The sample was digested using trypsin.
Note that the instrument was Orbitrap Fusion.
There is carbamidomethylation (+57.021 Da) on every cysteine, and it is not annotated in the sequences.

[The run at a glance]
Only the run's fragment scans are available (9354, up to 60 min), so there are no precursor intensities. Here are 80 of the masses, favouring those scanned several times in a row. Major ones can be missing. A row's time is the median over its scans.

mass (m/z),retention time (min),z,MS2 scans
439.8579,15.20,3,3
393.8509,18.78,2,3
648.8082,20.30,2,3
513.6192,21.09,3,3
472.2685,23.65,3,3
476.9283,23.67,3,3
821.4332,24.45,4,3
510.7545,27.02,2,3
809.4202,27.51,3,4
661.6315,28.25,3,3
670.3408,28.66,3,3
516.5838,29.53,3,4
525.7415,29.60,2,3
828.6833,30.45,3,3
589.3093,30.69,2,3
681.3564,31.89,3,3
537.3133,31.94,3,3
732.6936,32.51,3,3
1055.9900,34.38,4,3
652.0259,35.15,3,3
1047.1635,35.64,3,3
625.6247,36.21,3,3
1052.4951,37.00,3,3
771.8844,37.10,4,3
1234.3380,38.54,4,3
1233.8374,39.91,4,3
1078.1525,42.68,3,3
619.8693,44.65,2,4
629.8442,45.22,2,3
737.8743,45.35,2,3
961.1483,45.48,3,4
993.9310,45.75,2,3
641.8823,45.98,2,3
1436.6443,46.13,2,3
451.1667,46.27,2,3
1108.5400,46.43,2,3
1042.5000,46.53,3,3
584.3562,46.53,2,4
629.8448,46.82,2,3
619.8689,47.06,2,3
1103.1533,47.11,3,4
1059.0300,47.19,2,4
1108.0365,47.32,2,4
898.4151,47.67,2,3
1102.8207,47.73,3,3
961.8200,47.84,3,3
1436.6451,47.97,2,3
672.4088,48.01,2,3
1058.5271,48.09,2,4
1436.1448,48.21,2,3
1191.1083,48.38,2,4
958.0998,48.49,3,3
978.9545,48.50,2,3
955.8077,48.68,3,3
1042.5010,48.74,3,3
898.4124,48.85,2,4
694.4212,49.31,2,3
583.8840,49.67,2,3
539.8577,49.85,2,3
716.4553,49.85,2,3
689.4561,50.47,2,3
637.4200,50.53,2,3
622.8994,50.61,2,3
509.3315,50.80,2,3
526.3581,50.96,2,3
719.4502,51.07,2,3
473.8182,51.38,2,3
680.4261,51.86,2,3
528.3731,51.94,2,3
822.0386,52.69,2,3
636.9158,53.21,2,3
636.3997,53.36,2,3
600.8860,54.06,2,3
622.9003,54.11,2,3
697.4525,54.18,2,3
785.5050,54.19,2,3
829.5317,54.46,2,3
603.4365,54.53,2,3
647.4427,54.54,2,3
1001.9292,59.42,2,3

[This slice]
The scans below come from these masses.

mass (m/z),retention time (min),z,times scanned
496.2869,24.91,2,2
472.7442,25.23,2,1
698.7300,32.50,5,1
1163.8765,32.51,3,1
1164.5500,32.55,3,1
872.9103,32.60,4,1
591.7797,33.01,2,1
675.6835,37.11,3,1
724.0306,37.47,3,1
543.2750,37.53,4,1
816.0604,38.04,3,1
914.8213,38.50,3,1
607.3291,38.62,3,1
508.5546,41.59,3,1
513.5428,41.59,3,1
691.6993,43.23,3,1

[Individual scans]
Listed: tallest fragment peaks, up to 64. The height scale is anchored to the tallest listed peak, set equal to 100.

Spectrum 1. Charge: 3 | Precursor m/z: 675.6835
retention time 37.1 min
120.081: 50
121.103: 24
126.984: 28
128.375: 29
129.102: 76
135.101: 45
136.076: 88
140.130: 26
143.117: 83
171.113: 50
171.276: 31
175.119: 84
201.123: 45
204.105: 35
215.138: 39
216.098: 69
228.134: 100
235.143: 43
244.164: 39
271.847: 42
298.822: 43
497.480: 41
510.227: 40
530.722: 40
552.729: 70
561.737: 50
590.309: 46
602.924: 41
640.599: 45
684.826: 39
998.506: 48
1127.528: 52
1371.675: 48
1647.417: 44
Ion assignments: none made
Peptide: no confident match

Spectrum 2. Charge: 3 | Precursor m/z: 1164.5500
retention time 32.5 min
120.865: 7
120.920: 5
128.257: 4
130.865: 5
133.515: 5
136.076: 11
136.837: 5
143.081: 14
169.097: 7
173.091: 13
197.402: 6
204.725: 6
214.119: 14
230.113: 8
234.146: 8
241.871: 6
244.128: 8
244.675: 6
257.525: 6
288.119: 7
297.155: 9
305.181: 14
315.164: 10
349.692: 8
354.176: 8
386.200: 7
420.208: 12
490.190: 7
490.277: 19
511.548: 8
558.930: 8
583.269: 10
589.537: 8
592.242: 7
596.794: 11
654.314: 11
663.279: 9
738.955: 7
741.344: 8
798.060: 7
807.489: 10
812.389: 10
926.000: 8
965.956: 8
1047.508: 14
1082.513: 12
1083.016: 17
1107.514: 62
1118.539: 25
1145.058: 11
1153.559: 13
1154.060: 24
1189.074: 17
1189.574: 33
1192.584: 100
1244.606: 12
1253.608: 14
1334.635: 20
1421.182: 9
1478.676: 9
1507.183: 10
Ion assignments: 234.146 y2 | 305.181 y3 | 420.208 y4 | 583.269 y5 | 654.314 y6 | 741.344 y7 | 812.389 y8 | 1082.513 y23^2+ | 1153.559 y25^2+ | 1189.074 y26^2+ | 1334.635 y28^2+ | 143.081 b2 | 214.119 b3 | 315.164 b4 | 1145.058 y25-NH3^2+ | 1244.606 y27-NH3^2+ | 297.155 b4-H2O | 354.176 b5-H2O | 230.113 internal-ATG | 244.128 internal-AAT | 288.119 internal-DTA | 136.076 imm. Y | 1083.016 y23^2+ iso1 | 1154.060 y25^2+ iso1 | 1189.574 y26^2+ iso1
Peptide: AAATGYDTAYQAAAATQ[Deamidated]AAHAHAHAAAAAASAYDASK via the M+2 peak
Assignment confidence: tentative
Runners-up: AAATGYDTAYQAAAATQAAHAHAHAAAAAASAYDASK via the M+3 peak (speculative)

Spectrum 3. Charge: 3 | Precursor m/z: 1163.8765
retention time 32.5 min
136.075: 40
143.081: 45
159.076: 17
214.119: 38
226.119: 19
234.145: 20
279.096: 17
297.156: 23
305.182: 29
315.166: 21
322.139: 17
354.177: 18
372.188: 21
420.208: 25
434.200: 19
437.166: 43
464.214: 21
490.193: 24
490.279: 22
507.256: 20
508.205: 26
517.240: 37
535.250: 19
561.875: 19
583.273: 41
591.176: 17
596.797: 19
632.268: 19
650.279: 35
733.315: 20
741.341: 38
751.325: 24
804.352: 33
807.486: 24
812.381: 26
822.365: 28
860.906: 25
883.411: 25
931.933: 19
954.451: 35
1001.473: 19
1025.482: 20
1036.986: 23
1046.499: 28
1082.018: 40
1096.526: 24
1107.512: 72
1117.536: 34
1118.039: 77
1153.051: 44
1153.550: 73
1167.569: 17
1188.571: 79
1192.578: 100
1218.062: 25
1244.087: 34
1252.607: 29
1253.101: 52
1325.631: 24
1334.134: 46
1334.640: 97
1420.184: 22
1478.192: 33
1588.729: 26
Ion assignments: 234.145 y2 | 305.182 y3 | 420.208 y4 | 583.273 y5 | 741.341 y7 | 812.381 y8 | 883.411 y9 | 954.451 y10 | 1025.482 y11 | 1096.526 y12 | 1167.569 y13 | 860.906 y18^2+ | 1046.499 y22^2+ | 1082.018 y23^2+ | 1117.536 y24^2+ | 1153.051 y25^2+ | 1188.571 y26^2+ | 1252.607 y27^2+ | 1334.134 y28^2+ | 1420.184 y30^2+ | 143.081 b2 | 214.119 b3 | 315.166 b4 | 372.188 b5 | 535.250 b6 | 650.279 b7 | 751.325 b8 | 822.365 b9 | 1244.087 y27-NH3^2+ | 1325.631 y28-NH3^2+ | 297.156 b4-H2O | 354.177 b5-H2O | 517.240 b6-H2O | 632.268 b7-H2O | 733.315 b8-H2O | 804.352 b9-H2O | 507.256 a6 | 159.076 internal-TG | 279.096 internal-YD | 322.139 internal-TGY | 434.200 internal-AYQA | 437.166 internal-TGYD | 464.214 internal-TAYQ | 136.075 imm. Y | 1118.039 y24^2+ iso1 | 1153.550 y25^2+ iso1 | 1253.101 y27^2+ iso1 | 1334.640 y28^2+ iso1
Peptide: AAATGYDTAYQAAAATQAAHAHAHAAAAAASAYDASK via the M+1 peak
Assignment confidence: firm

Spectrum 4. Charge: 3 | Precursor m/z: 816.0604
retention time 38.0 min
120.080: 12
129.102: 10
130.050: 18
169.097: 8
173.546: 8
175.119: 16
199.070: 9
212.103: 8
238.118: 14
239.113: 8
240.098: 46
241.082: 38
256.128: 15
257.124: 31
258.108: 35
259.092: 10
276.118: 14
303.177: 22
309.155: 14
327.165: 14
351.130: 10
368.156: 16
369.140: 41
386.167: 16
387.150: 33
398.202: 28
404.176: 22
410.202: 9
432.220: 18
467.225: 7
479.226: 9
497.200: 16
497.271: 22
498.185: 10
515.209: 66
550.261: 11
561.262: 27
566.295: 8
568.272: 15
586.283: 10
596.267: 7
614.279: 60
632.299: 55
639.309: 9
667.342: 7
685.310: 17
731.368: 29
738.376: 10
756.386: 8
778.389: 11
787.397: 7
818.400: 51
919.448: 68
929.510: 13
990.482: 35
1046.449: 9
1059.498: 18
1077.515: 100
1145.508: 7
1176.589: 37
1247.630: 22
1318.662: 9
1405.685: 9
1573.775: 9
Ion assignments: 175.119 y1 | 303.177 y2 | 432.220 y3 | 561.262 y4 | 632.299 y5 | 731.368 y6 | 818.400 y7 | 919.448 y8 | 990.482 y9 | 1077.515 y10 | 1176.589 y11 | 1247.630 y12 | 1318.662 y13 | 1405.685 y14 | 1573.775 y16 | 787.397 y16^2+ | 130.050 b1 | 259.092 b2 | 387.150 b3 | 515.209 b4 | 614.279 b5 | 685.310 b6 | 1059.498 y10-H2O | 778.389 y16-H2O^2+ | 241.082 b2-H2O | 369.140 b3-H2O | 497.200 b4-H2O | 498.185 b4-NH3 | 596.267 b5-H2O | 586.283 a5 | 169.097 internal-PA | 238.118 internal-PAS-H2O | 240.098 internal-EQ-H2O | 256.128 internal-PAS | 257.124 internal-QQ | 258.108 internal-EQ | 327.165 internal-PASA | 368.156 internal-EQQ-H2O | 386.167 internal-EQQ | 398.202 internal-PASAA | 497.271 internal-PASAAV
Peptide: [Acetyl]-SEQQVASTPASAAVSATSVAEEQR
Assignment confidence: firm

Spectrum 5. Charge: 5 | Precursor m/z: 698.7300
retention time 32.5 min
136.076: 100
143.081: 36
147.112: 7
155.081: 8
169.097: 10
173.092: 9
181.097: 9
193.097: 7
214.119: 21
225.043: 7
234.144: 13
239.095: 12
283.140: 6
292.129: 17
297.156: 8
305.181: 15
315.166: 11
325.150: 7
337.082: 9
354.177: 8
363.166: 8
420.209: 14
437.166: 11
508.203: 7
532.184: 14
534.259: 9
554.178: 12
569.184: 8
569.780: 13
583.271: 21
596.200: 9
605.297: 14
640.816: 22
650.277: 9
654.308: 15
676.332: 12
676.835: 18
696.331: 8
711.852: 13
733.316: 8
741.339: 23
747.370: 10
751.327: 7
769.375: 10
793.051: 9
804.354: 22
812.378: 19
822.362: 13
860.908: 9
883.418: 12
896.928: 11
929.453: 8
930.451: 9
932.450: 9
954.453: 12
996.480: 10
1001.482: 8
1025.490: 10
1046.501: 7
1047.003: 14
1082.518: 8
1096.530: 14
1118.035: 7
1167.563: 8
Ion assignments: 147.112 y1 | 234.144 y2 | 305.181 y3 | 420.209 y4 | 583.271 y5 | 654.308 y6 | 741.339 y7 | 812.378 y8 | 883.418 y9 | 954.453 y10 | 1025.490 y11 | 1096.530 y12 | 1167.563 y13 | 860.908 y18^2+ | 1046.501 y22^2+ | 143.081 b2 | 214.119 b3 | 315.166 b4 | 650.277 b7 | 751.327 b8 | 822.362 b9 | 297.156 b4-H2O | 354.177 b5-H2O | 733.316 b8-H2O | 804.354 b9-H2O | 155.081 internal-AT-H2O | 173.092 internal-AT | 292.129 internal-YQ | 363.166 internal-AYQ | 437.166 internal-TGYD | 136.076 imm. Y | 1047.003 y22^2+ iso1
Peptide: AAATGYDTAYQAAAATQAAHAHAHAAAAAASAYDASK via the M+1 peak
Assignment confidence: firm

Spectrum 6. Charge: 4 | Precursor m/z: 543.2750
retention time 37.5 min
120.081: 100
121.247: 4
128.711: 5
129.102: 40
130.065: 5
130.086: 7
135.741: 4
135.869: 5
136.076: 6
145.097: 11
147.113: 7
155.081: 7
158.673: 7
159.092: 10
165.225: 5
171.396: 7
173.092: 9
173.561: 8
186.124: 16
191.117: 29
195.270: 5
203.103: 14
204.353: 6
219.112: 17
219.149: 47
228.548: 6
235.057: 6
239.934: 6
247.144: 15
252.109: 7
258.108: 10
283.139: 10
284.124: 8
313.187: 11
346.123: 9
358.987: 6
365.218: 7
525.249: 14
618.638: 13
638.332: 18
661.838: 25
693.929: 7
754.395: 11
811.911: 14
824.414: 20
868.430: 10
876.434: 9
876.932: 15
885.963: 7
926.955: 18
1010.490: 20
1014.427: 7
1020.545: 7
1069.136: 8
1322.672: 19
Ion assignments: 147.113 y1 | 365.218 y3 | 525.249 y4 | 638.332 y5 | 824.414 y6 | 1010.490 y7 | 1322.672 y10 | 661.838 y10^2+ | 754.395 y12^2+ | 811.911 y13^2+ | 876.434 y14^2+ | 926.955 y15^2+ | 247.144 b2 | 129.102 y1-H2O | 130.086 y1-NH3 | 219.149 a2 | 145.097 internal-AT-CO | 155.081 internal-AT-H2O | 173.092 internal-AT | 186.124 internal-GK | 191.117 internal-FA-CO | 219.112 internal-FA | 313.187 internal-KPS | 346.123 internal-TED | 120.081 imm. F | 159.092 imm. W | 876.932 y14^2+ iso1
Peptide: VFATEDGKPSKWWLCFAK
Assignment confidence: firm

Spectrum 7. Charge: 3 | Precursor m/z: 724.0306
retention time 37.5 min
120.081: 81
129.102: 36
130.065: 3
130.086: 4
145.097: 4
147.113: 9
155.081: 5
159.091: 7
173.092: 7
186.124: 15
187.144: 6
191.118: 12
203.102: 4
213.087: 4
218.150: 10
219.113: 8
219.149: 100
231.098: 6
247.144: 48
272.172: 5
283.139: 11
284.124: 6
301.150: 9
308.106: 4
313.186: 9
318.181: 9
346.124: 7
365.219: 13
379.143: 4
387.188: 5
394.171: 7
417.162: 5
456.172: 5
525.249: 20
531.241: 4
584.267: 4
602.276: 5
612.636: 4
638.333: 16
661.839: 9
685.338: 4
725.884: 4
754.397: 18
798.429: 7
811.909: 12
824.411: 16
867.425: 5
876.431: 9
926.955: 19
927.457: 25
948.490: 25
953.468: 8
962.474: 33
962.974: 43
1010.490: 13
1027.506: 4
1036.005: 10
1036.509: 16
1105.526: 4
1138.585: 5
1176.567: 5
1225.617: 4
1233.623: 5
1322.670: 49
The same neutral mass as scan 6, in a different charge state and at about the same time. The peaks in common include that scan's y6, y7, y10, y10^2+, y12^2+, y13^2+, y14^2+ and y15^2+.
Ion assignments: 147.113 y1 | 218.150 y2 | 365.219 y3 | 525.249 y4 | 638.333 y5 | 824.411 y6 | 1010.490 y7 | 1138.585 y8 | 1225.617 y9 | 1322.670 y10 | 661.839 y10^2+ | 725.884 y11^2+ | 754.397 y12^2+ | 811.909 y13^2+ | 876.431 y14^2+ | 926.955 y15^2+ | 962.474 y16^2+ | 1036.005 y17^2+ | 247.144 b2 | 318.181 b3 | 129.102 y1-H2O | 130.086 y1-NH3 | 867.425 y14-H2O^2+ | 953.468 y16-H2O^2+ | 927.457 b9-H2O | 219.149 a2 | 145.097 internal-AT-CO | 155.081 internal-AT-H2O | 173.092 internal-AT | 186.124 internal-GK | 191.118 internal-FA-CO | 203.102 internal-TE-CO | 213.087 internal-TE-H2O | 219.113 internal-FA | 231.098 internal-TE | 301.150 internal-DGK | 308.106 internal-CF | 313.186 internal-KPS | 346.124 internal-TED | 379.143 internal-CFA | 417.162 internal-ATED | 798.429 internal-PSKWWL | 120.081 imm. F | 159.091 imm. W | 962.974 y16^2+ iso1 | 1036.509 y17^2+ iso1
Peptide: VFATEDGKPSKWWLCFAK
Assignment confidence: firm

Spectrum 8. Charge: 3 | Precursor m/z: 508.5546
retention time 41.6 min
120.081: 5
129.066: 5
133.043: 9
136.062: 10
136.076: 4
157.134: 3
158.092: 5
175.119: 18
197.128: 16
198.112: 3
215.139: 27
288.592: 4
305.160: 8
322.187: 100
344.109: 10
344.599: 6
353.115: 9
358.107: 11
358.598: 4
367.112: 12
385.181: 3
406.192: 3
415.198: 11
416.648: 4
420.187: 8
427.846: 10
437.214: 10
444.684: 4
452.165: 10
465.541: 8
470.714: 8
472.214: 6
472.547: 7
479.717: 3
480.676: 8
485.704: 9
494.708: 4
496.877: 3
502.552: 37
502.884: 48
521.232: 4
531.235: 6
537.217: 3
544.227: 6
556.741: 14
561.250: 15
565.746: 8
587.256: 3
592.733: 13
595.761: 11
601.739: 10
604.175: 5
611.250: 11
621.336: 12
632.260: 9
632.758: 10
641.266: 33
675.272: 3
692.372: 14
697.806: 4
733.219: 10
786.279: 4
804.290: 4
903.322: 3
Ion assignments: 175.119 y1 | 322.187 y2 | 437.214 y3 | 621.336 y5 | 692.372 y6 | 479.717 y8^2+ | 561.250 y9^2+ | 641.266 y10^2+ | 427.846 y10^3+ | 697.806 y11^2+ | 465.541 y11^3+ | 733.219 b5 | 903.322 b7 | 158.092 y1-NH3 | 305.160 y2-NH3 | 420.187 y3-NH3 | 470.714 y8-H2O^2+ | 632.260 y10-H2O^2+ | 632.758 y10-NH3^2+ | 215.139 a2 | 502.552 prec-H2O^3+ | 502.884 prec-NH3^3+ | 604.175 internal-ICYE[Cation:Ca] | 120.081 imm. F | 133.043 imm. C(cam) | 136.076 imm. Y
Peptide: EICYEVALADFR and a calcium ion in place of two protons (+37.947 Da), position not fixed by the fragments
Assignment confidence: good

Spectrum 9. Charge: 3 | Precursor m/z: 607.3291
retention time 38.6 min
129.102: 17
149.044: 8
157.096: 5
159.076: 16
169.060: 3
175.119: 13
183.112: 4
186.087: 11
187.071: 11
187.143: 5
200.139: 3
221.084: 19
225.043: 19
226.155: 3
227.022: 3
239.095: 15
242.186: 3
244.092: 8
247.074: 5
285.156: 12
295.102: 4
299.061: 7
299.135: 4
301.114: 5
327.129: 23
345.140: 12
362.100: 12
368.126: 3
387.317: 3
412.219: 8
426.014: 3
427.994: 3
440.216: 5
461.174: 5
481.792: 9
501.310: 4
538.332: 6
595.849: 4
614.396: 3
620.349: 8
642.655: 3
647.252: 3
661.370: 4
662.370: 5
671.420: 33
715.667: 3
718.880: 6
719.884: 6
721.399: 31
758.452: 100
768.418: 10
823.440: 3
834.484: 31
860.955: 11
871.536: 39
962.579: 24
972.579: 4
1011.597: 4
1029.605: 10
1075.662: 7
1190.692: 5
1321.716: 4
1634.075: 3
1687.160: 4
Ion assignments: 175.119 y1 | 620.349 y5 | 721.399 y6 | 834.484 y7 | 962.579 y8 | 481.792 y8^2+ | 1075.662 y9 | 538.332 y9^2+ | 1190.692 y10 | 595.849 y10^2+ | 1321.716 y11 | 661.370 y11^2+ | 718.880 y12^2+ | 768.418 y13^2+ | 860.955 y15^2+ | 157.096 b2 | 285.156 b3 | 823.440 b15^2+ | 129.102 a2 | 362.100 internal-DMD | 461.174 internal-VDMD
Peptide: VGQVDMDIKLTGQFIR
Assignment confidence: firm

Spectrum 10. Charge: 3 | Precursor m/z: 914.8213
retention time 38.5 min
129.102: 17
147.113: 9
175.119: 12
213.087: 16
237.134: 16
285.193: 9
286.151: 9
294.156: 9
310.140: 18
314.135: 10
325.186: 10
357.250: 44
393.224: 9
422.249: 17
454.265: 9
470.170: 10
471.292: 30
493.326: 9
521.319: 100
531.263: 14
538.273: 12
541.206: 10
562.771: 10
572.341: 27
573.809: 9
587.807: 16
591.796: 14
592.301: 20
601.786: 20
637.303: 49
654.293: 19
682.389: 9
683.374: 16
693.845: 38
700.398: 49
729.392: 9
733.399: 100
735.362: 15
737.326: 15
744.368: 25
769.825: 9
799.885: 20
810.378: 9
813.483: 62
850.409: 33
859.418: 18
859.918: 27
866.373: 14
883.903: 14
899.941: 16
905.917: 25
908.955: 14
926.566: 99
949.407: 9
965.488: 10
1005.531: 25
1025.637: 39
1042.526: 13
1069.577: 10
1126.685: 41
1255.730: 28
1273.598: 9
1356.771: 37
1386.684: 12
Ion assignments: 147.113 y1 | 357.250 y3 | 471.292 y4 | 572.341 y5 | 700.398 y6 | 813.483 y7 | 926.566 y8 | 1025.637 y9 | 1126.685 y10 | 1255.730 y11 | 1356.771 y12 | 1005.531 y18^2+ | 285.193 b3 | 422.249 b4 | 521.319 b5 | 733.399 b7 | 1042.526 b10 | 601.786 b11^2+ | 1273.598 b12 | 637.303 b12^2+ | 1386.684 b13 | 693.845 b13^2+ | 744.368 b14^2+ | 859.418 b16^2+ | 908.955 b17^2+ | 965.488 b18^2+ | 129.102 y1-H2O | 454.265 y4-NH3 | 682.389 y6-H2O | 683.374 y6-NH3 | 735.362 b14-H2O^2+ | 799.885 b15-H2O^2+ | 850.409 b16-H2O^2+ | 899.941 b17-H2O^2+ | 493.326 a5 | 213.087 internal-PD | 237.134 internal-VH | 294.156 internal-GVH | 310.140 internal-PDP | 325.186 internal-NPL | 393.224 internal-GVHV | 470.170 internal-PPDC | 541.206 internal-PPDCA | 654.293 internal-PPDCAL | 859.918 b16^2+ iso1
Peptide: KGVHVPDPPDCALTETVLIQTNPLK
Assignment confidence: firm

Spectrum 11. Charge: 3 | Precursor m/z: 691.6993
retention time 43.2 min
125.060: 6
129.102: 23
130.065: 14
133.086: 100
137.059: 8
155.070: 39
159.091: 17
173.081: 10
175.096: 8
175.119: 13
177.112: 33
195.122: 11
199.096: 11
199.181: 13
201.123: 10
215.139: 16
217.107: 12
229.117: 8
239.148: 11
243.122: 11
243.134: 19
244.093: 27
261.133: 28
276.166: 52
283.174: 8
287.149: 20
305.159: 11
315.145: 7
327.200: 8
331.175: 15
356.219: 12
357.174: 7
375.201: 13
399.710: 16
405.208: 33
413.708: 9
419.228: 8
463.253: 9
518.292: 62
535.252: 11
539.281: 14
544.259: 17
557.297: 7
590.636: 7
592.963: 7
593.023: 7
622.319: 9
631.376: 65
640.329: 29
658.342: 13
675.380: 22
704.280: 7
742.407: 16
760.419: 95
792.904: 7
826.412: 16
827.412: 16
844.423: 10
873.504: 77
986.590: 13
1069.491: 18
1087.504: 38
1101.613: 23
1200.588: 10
Ion assignments: 175.119 y1 | 276.166 y2 | 405.208 y3 | 518.292 y4 | 631.376 y5 | 760.419 y6 | 873.504 y7 | 986.590 y8 | 1101.613 y9 | 557.297 b5 | 658.342 b6 | 844.423 b7 | 1087.504 b9 | 544.259 b9^2+ | 1200.588 b10 | 742.407 y6-H2O | 539.281 b5-H2O | 640.329 b6-H2O | 826.412 b7-H2O | 413.708 b7-H2O^2+ | 1069.491 b9-H2O | 535.252 b9-H2O^2+ | 201.123 internal-DL-CO | 215.139 internal-LE-CO | 229.117 internal-DL | 243.134 internal-LE | 244.093 internal-QD | 287.149 internal-WQ-CO | 315.145 internal-WQ | 356.219 internal-LLE | 357.174 internal-QDL | 159.091 imm. W | 827.412 b7-H2O iso1
Peptide: EGLKETWQDLLELIETR
Assignment confidence: firm

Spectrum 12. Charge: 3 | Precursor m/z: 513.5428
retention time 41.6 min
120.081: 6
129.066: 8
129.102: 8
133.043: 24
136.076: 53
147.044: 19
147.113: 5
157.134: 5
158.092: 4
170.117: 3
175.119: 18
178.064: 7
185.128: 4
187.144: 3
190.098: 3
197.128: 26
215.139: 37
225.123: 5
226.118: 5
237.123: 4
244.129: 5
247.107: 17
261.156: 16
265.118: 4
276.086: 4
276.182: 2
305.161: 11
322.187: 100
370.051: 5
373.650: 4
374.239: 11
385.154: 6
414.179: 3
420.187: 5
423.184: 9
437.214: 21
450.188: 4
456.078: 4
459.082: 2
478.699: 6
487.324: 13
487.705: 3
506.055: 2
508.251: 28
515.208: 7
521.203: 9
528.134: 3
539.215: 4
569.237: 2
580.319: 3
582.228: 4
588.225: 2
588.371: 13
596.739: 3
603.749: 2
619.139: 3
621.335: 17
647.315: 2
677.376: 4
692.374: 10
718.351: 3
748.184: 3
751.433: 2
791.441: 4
Relative to scan 8, this peptide measures about 14.96 Da heavier. Recurring here: that scan's y1, y2, y3, y5 and y6. Shifted by that mass: scan 8's b5 to 748.184.
Ion assignments: 175.119 y1 | 322.187 y2 | 437.214 y3 | 508.251 y4 | 621.335 y5 | 692.374 y6 | 791.441 y7 | 456.078 b3 | 619.139 b4 | 748.184 b5 | 158.092 y1-NH3 | 305.161 y2-NH3 | 420.187 y3-NH3 | 157.134 internal-AL-CO | 185.128 internal-AL | 120.081 imm. F | 133.043 imm. C(cam) | 136.076 imm. Y
Peptide: EICYEVALADFR and an iron(III) ion in place of three protons (+52.911 Da), position not fixed by the fragments
Assignment confidence: good

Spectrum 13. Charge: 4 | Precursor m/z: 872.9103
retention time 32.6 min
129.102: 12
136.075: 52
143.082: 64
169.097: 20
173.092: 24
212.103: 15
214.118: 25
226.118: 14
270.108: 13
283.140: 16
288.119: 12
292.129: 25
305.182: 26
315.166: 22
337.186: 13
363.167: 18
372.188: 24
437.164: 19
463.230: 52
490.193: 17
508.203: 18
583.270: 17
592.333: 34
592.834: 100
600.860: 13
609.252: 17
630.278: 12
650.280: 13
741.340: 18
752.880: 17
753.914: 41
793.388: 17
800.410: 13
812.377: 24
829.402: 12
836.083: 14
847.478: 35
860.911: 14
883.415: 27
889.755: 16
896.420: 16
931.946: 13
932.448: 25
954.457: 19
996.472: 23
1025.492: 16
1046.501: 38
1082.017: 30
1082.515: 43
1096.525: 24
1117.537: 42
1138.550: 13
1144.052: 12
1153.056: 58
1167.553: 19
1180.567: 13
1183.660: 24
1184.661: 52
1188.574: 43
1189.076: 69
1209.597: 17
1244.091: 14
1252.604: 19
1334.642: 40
Ion assignments: 305.182 y3 | 583.270 y5 | 741.340 y7 | 812.377 y8 | 883.415 y9 | 954.457 y10 | 1025.492 y11 | 1096.525 y12 | 1167.553 y13 | 860.911 y18^2+ | 931.946 y20^2+ | 1046.501 y22^2+ | 1082.017 y23^2+ | 1117.537 y24^2+ | 1153.056 y25^2+ | 1188.574 y26^2+ | 1252.604 y27^2+ | 889.755 y28^3+ | 143.082 b2 | 214.118 b3 | 315.166 b4 | 372.188 b5 | 650.280 b7 | 129.102 y1-H2O | 1144.052 y25-H2O^2+ | 1244.091 y27-NH3^2+ | 173.092 internal-AT | 270.108 internal-DTA-H2O | 288.119 internal-DTA | 292.129 internal-YQ | 363.167 internal-AYQ | 437.164 internal-TGYD | 136.075 imm. Y | 932.448 y20^2+ iso1 | 1082.515 y23^2+ iso1 | 1189.076 y26^2+ iso1
Peptide: AAATGYDTAYQAAAATQAAHAHAHAAAAAASAYDASK
Assignment confidence: firm

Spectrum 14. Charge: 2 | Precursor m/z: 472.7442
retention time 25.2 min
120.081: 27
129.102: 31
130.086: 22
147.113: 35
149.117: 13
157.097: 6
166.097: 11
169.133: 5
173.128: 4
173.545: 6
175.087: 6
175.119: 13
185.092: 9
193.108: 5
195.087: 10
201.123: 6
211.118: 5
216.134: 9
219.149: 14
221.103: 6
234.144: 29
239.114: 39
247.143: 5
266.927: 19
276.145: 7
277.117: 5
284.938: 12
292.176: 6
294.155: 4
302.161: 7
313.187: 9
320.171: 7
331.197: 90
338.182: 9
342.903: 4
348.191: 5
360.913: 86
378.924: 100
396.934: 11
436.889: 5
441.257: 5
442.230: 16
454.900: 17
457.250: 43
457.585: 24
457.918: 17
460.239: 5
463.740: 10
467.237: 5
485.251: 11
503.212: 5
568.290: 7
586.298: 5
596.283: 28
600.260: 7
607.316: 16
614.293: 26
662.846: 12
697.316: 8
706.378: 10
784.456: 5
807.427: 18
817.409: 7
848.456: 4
Ion assignments: 147.113 y1 | 331.197 y3 | 460.239 y4 | 706.378 y6 | 807.427 y7 | 239.114 b2 | 338.182 b3 | 485.251 b4 | 614.293 b5 | 129.102 y1-H2O | 130.086 y1-NH3 | 201.123 y2-NH3 | 313.187 y3-H2O | 442.230 y4-H2O | 221.103 b2-H2O | 320.171 b3-H2O | 467.237 b4-H2O | 596.283 b5-H2O | 211.118 a2 | 586.298 a5 | 463.740 prec-H2O^2+ | 348.191 internal-TVF | 120.081 imm. F
Peptide: HTVFEP[Oxidation]AK
Assignment confidence: tentative

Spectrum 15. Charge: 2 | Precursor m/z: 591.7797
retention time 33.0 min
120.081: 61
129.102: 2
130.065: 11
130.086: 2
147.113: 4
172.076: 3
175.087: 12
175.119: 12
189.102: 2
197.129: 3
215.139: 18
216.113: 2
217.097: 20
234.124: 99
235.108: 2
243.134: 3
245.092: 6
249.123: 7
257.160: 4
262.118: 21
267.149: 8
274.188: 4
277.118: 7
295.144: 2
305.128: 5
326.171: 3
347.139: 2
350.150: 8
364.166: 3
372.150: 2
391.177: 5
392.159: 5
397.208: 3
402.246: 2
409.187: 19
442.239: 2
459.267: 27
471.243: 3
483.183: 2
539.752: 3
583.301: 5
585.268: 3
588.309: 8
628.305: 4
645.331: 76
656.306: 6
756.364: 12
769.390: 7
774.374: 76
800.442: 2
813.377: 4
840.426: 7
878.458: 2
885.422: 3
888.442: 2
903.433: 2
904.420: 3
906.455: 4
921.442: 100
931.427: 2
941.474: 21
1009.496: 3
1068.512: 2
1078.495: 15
Ion assignments: 175.119 y1 | 274.188 y2 | 402.246 y3 | 459.267 y4 | 588.309 y5 | 645.331 y6 | 774.374 y7 | 921.442 y8 | 1068.512 y9 | 262.118 b2 | 409.187 b3 | 257.160 y2-NH3 | 442.239 y4-NH3 | 628.305 y6-NH3 | 756.364 y7-H2O | 903.433 y8-H2O | 904.420 y8-NH3 | 245.092 b2-NH3 | 391.177 b3-H2O | 392.159 b3-NH3 | 234.124 a2 | 249.123 internal-FE-CO | 267.149 internal-FF-CO | 277.118 internal-FE | 295.144 internal-FF | 372.150 internal-GEGQ | 120.081 imm. F
Peptide: NFFEGEGQVR
Assignment confidence: firm

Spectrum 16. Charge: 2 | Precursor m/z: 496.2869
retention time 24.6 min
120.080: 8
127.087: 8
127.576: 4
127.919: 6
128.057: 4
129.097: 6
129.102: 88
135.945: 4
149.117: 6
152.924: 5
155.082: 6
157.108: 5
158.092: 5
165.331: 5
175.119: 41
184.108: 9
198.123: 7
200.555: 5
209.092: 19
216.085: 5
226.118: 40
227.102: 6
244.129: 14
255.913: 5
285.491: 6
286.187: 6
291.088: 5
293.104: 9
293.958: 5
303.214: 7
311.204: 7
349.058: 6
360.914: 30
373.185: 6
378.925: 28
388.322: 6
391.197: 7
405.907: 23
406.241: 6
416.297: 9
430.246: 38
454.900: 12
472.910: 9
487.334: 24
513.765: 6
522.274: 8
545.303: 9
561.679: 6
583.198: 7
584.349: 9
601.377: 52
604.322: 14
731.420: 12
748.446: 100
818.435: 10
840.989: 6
Ion assignments: 175.119 y1 | 303.214 y2 | 416.297 y3 | 487.334 y4 | 601.377 y5 | 748.446 y6 | 244.129 b2 | 391.197 b3 | 157.108 y1-H2O | 158.092 y1-NH3 | 286.187 y2-NH3 | 584.349 y5-NH3 | 731.420 y6-NH3 | 226.118 b2-H2O | 227.102 b2-NH3 | 373.185 b3-H2O | 120.080 imm. F
Peptide: DKFNALKR
Assignment confidence: firm

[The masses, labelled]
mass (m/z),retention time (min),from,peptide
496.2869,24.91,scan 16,DKFNALKR
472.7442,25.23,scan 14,HTVFEP[Oxidation]AK (uncertain)
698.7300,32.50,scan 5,AAATGYDTAYQAAAATQAAHAHAHAAAAAASAYDASK via the M+1 peak
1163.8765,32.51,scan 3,AAATGYDTAYQAAAATQAAHAHAHAAAAAASAYDASK via the M+1 peak
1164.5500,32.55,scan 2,AAATGYDTAYQAAAATQ[Deamidated]AAHAHAHAAAAAASAYDASK via the M+2 peak (uncertain)
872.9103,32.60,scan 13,AAATGYDTAYQAAAATQAAHAHAHAAAAAASAYDASK
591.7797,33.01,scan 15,NFFEGEGQVR
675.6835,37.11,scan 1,unlabelled
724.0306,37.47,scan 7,VFATEDGKPSKWWLCFAK
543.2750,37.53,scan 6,VFATEDGKPSKWWLCFAK
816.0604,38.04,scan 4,[Acetyl]-SEQQVASTPASAAVSATSVAEEQR
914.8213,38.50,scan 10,KGVHVPDPPDCALTETVLIQTNPLK
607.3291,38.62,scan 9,VGQVDMDIKLTGQFIR
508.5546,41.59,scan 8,"EICYEVALADFR, carrying a calcium ion in place of two protons (+37.947 Da) at an undetermined site"
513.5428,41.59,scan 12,EICYEVALADFR + an iron(III) ion in place of three protons (+52.911 Da) (site open)
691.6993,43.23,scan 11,EGLKETWQDLLELIETR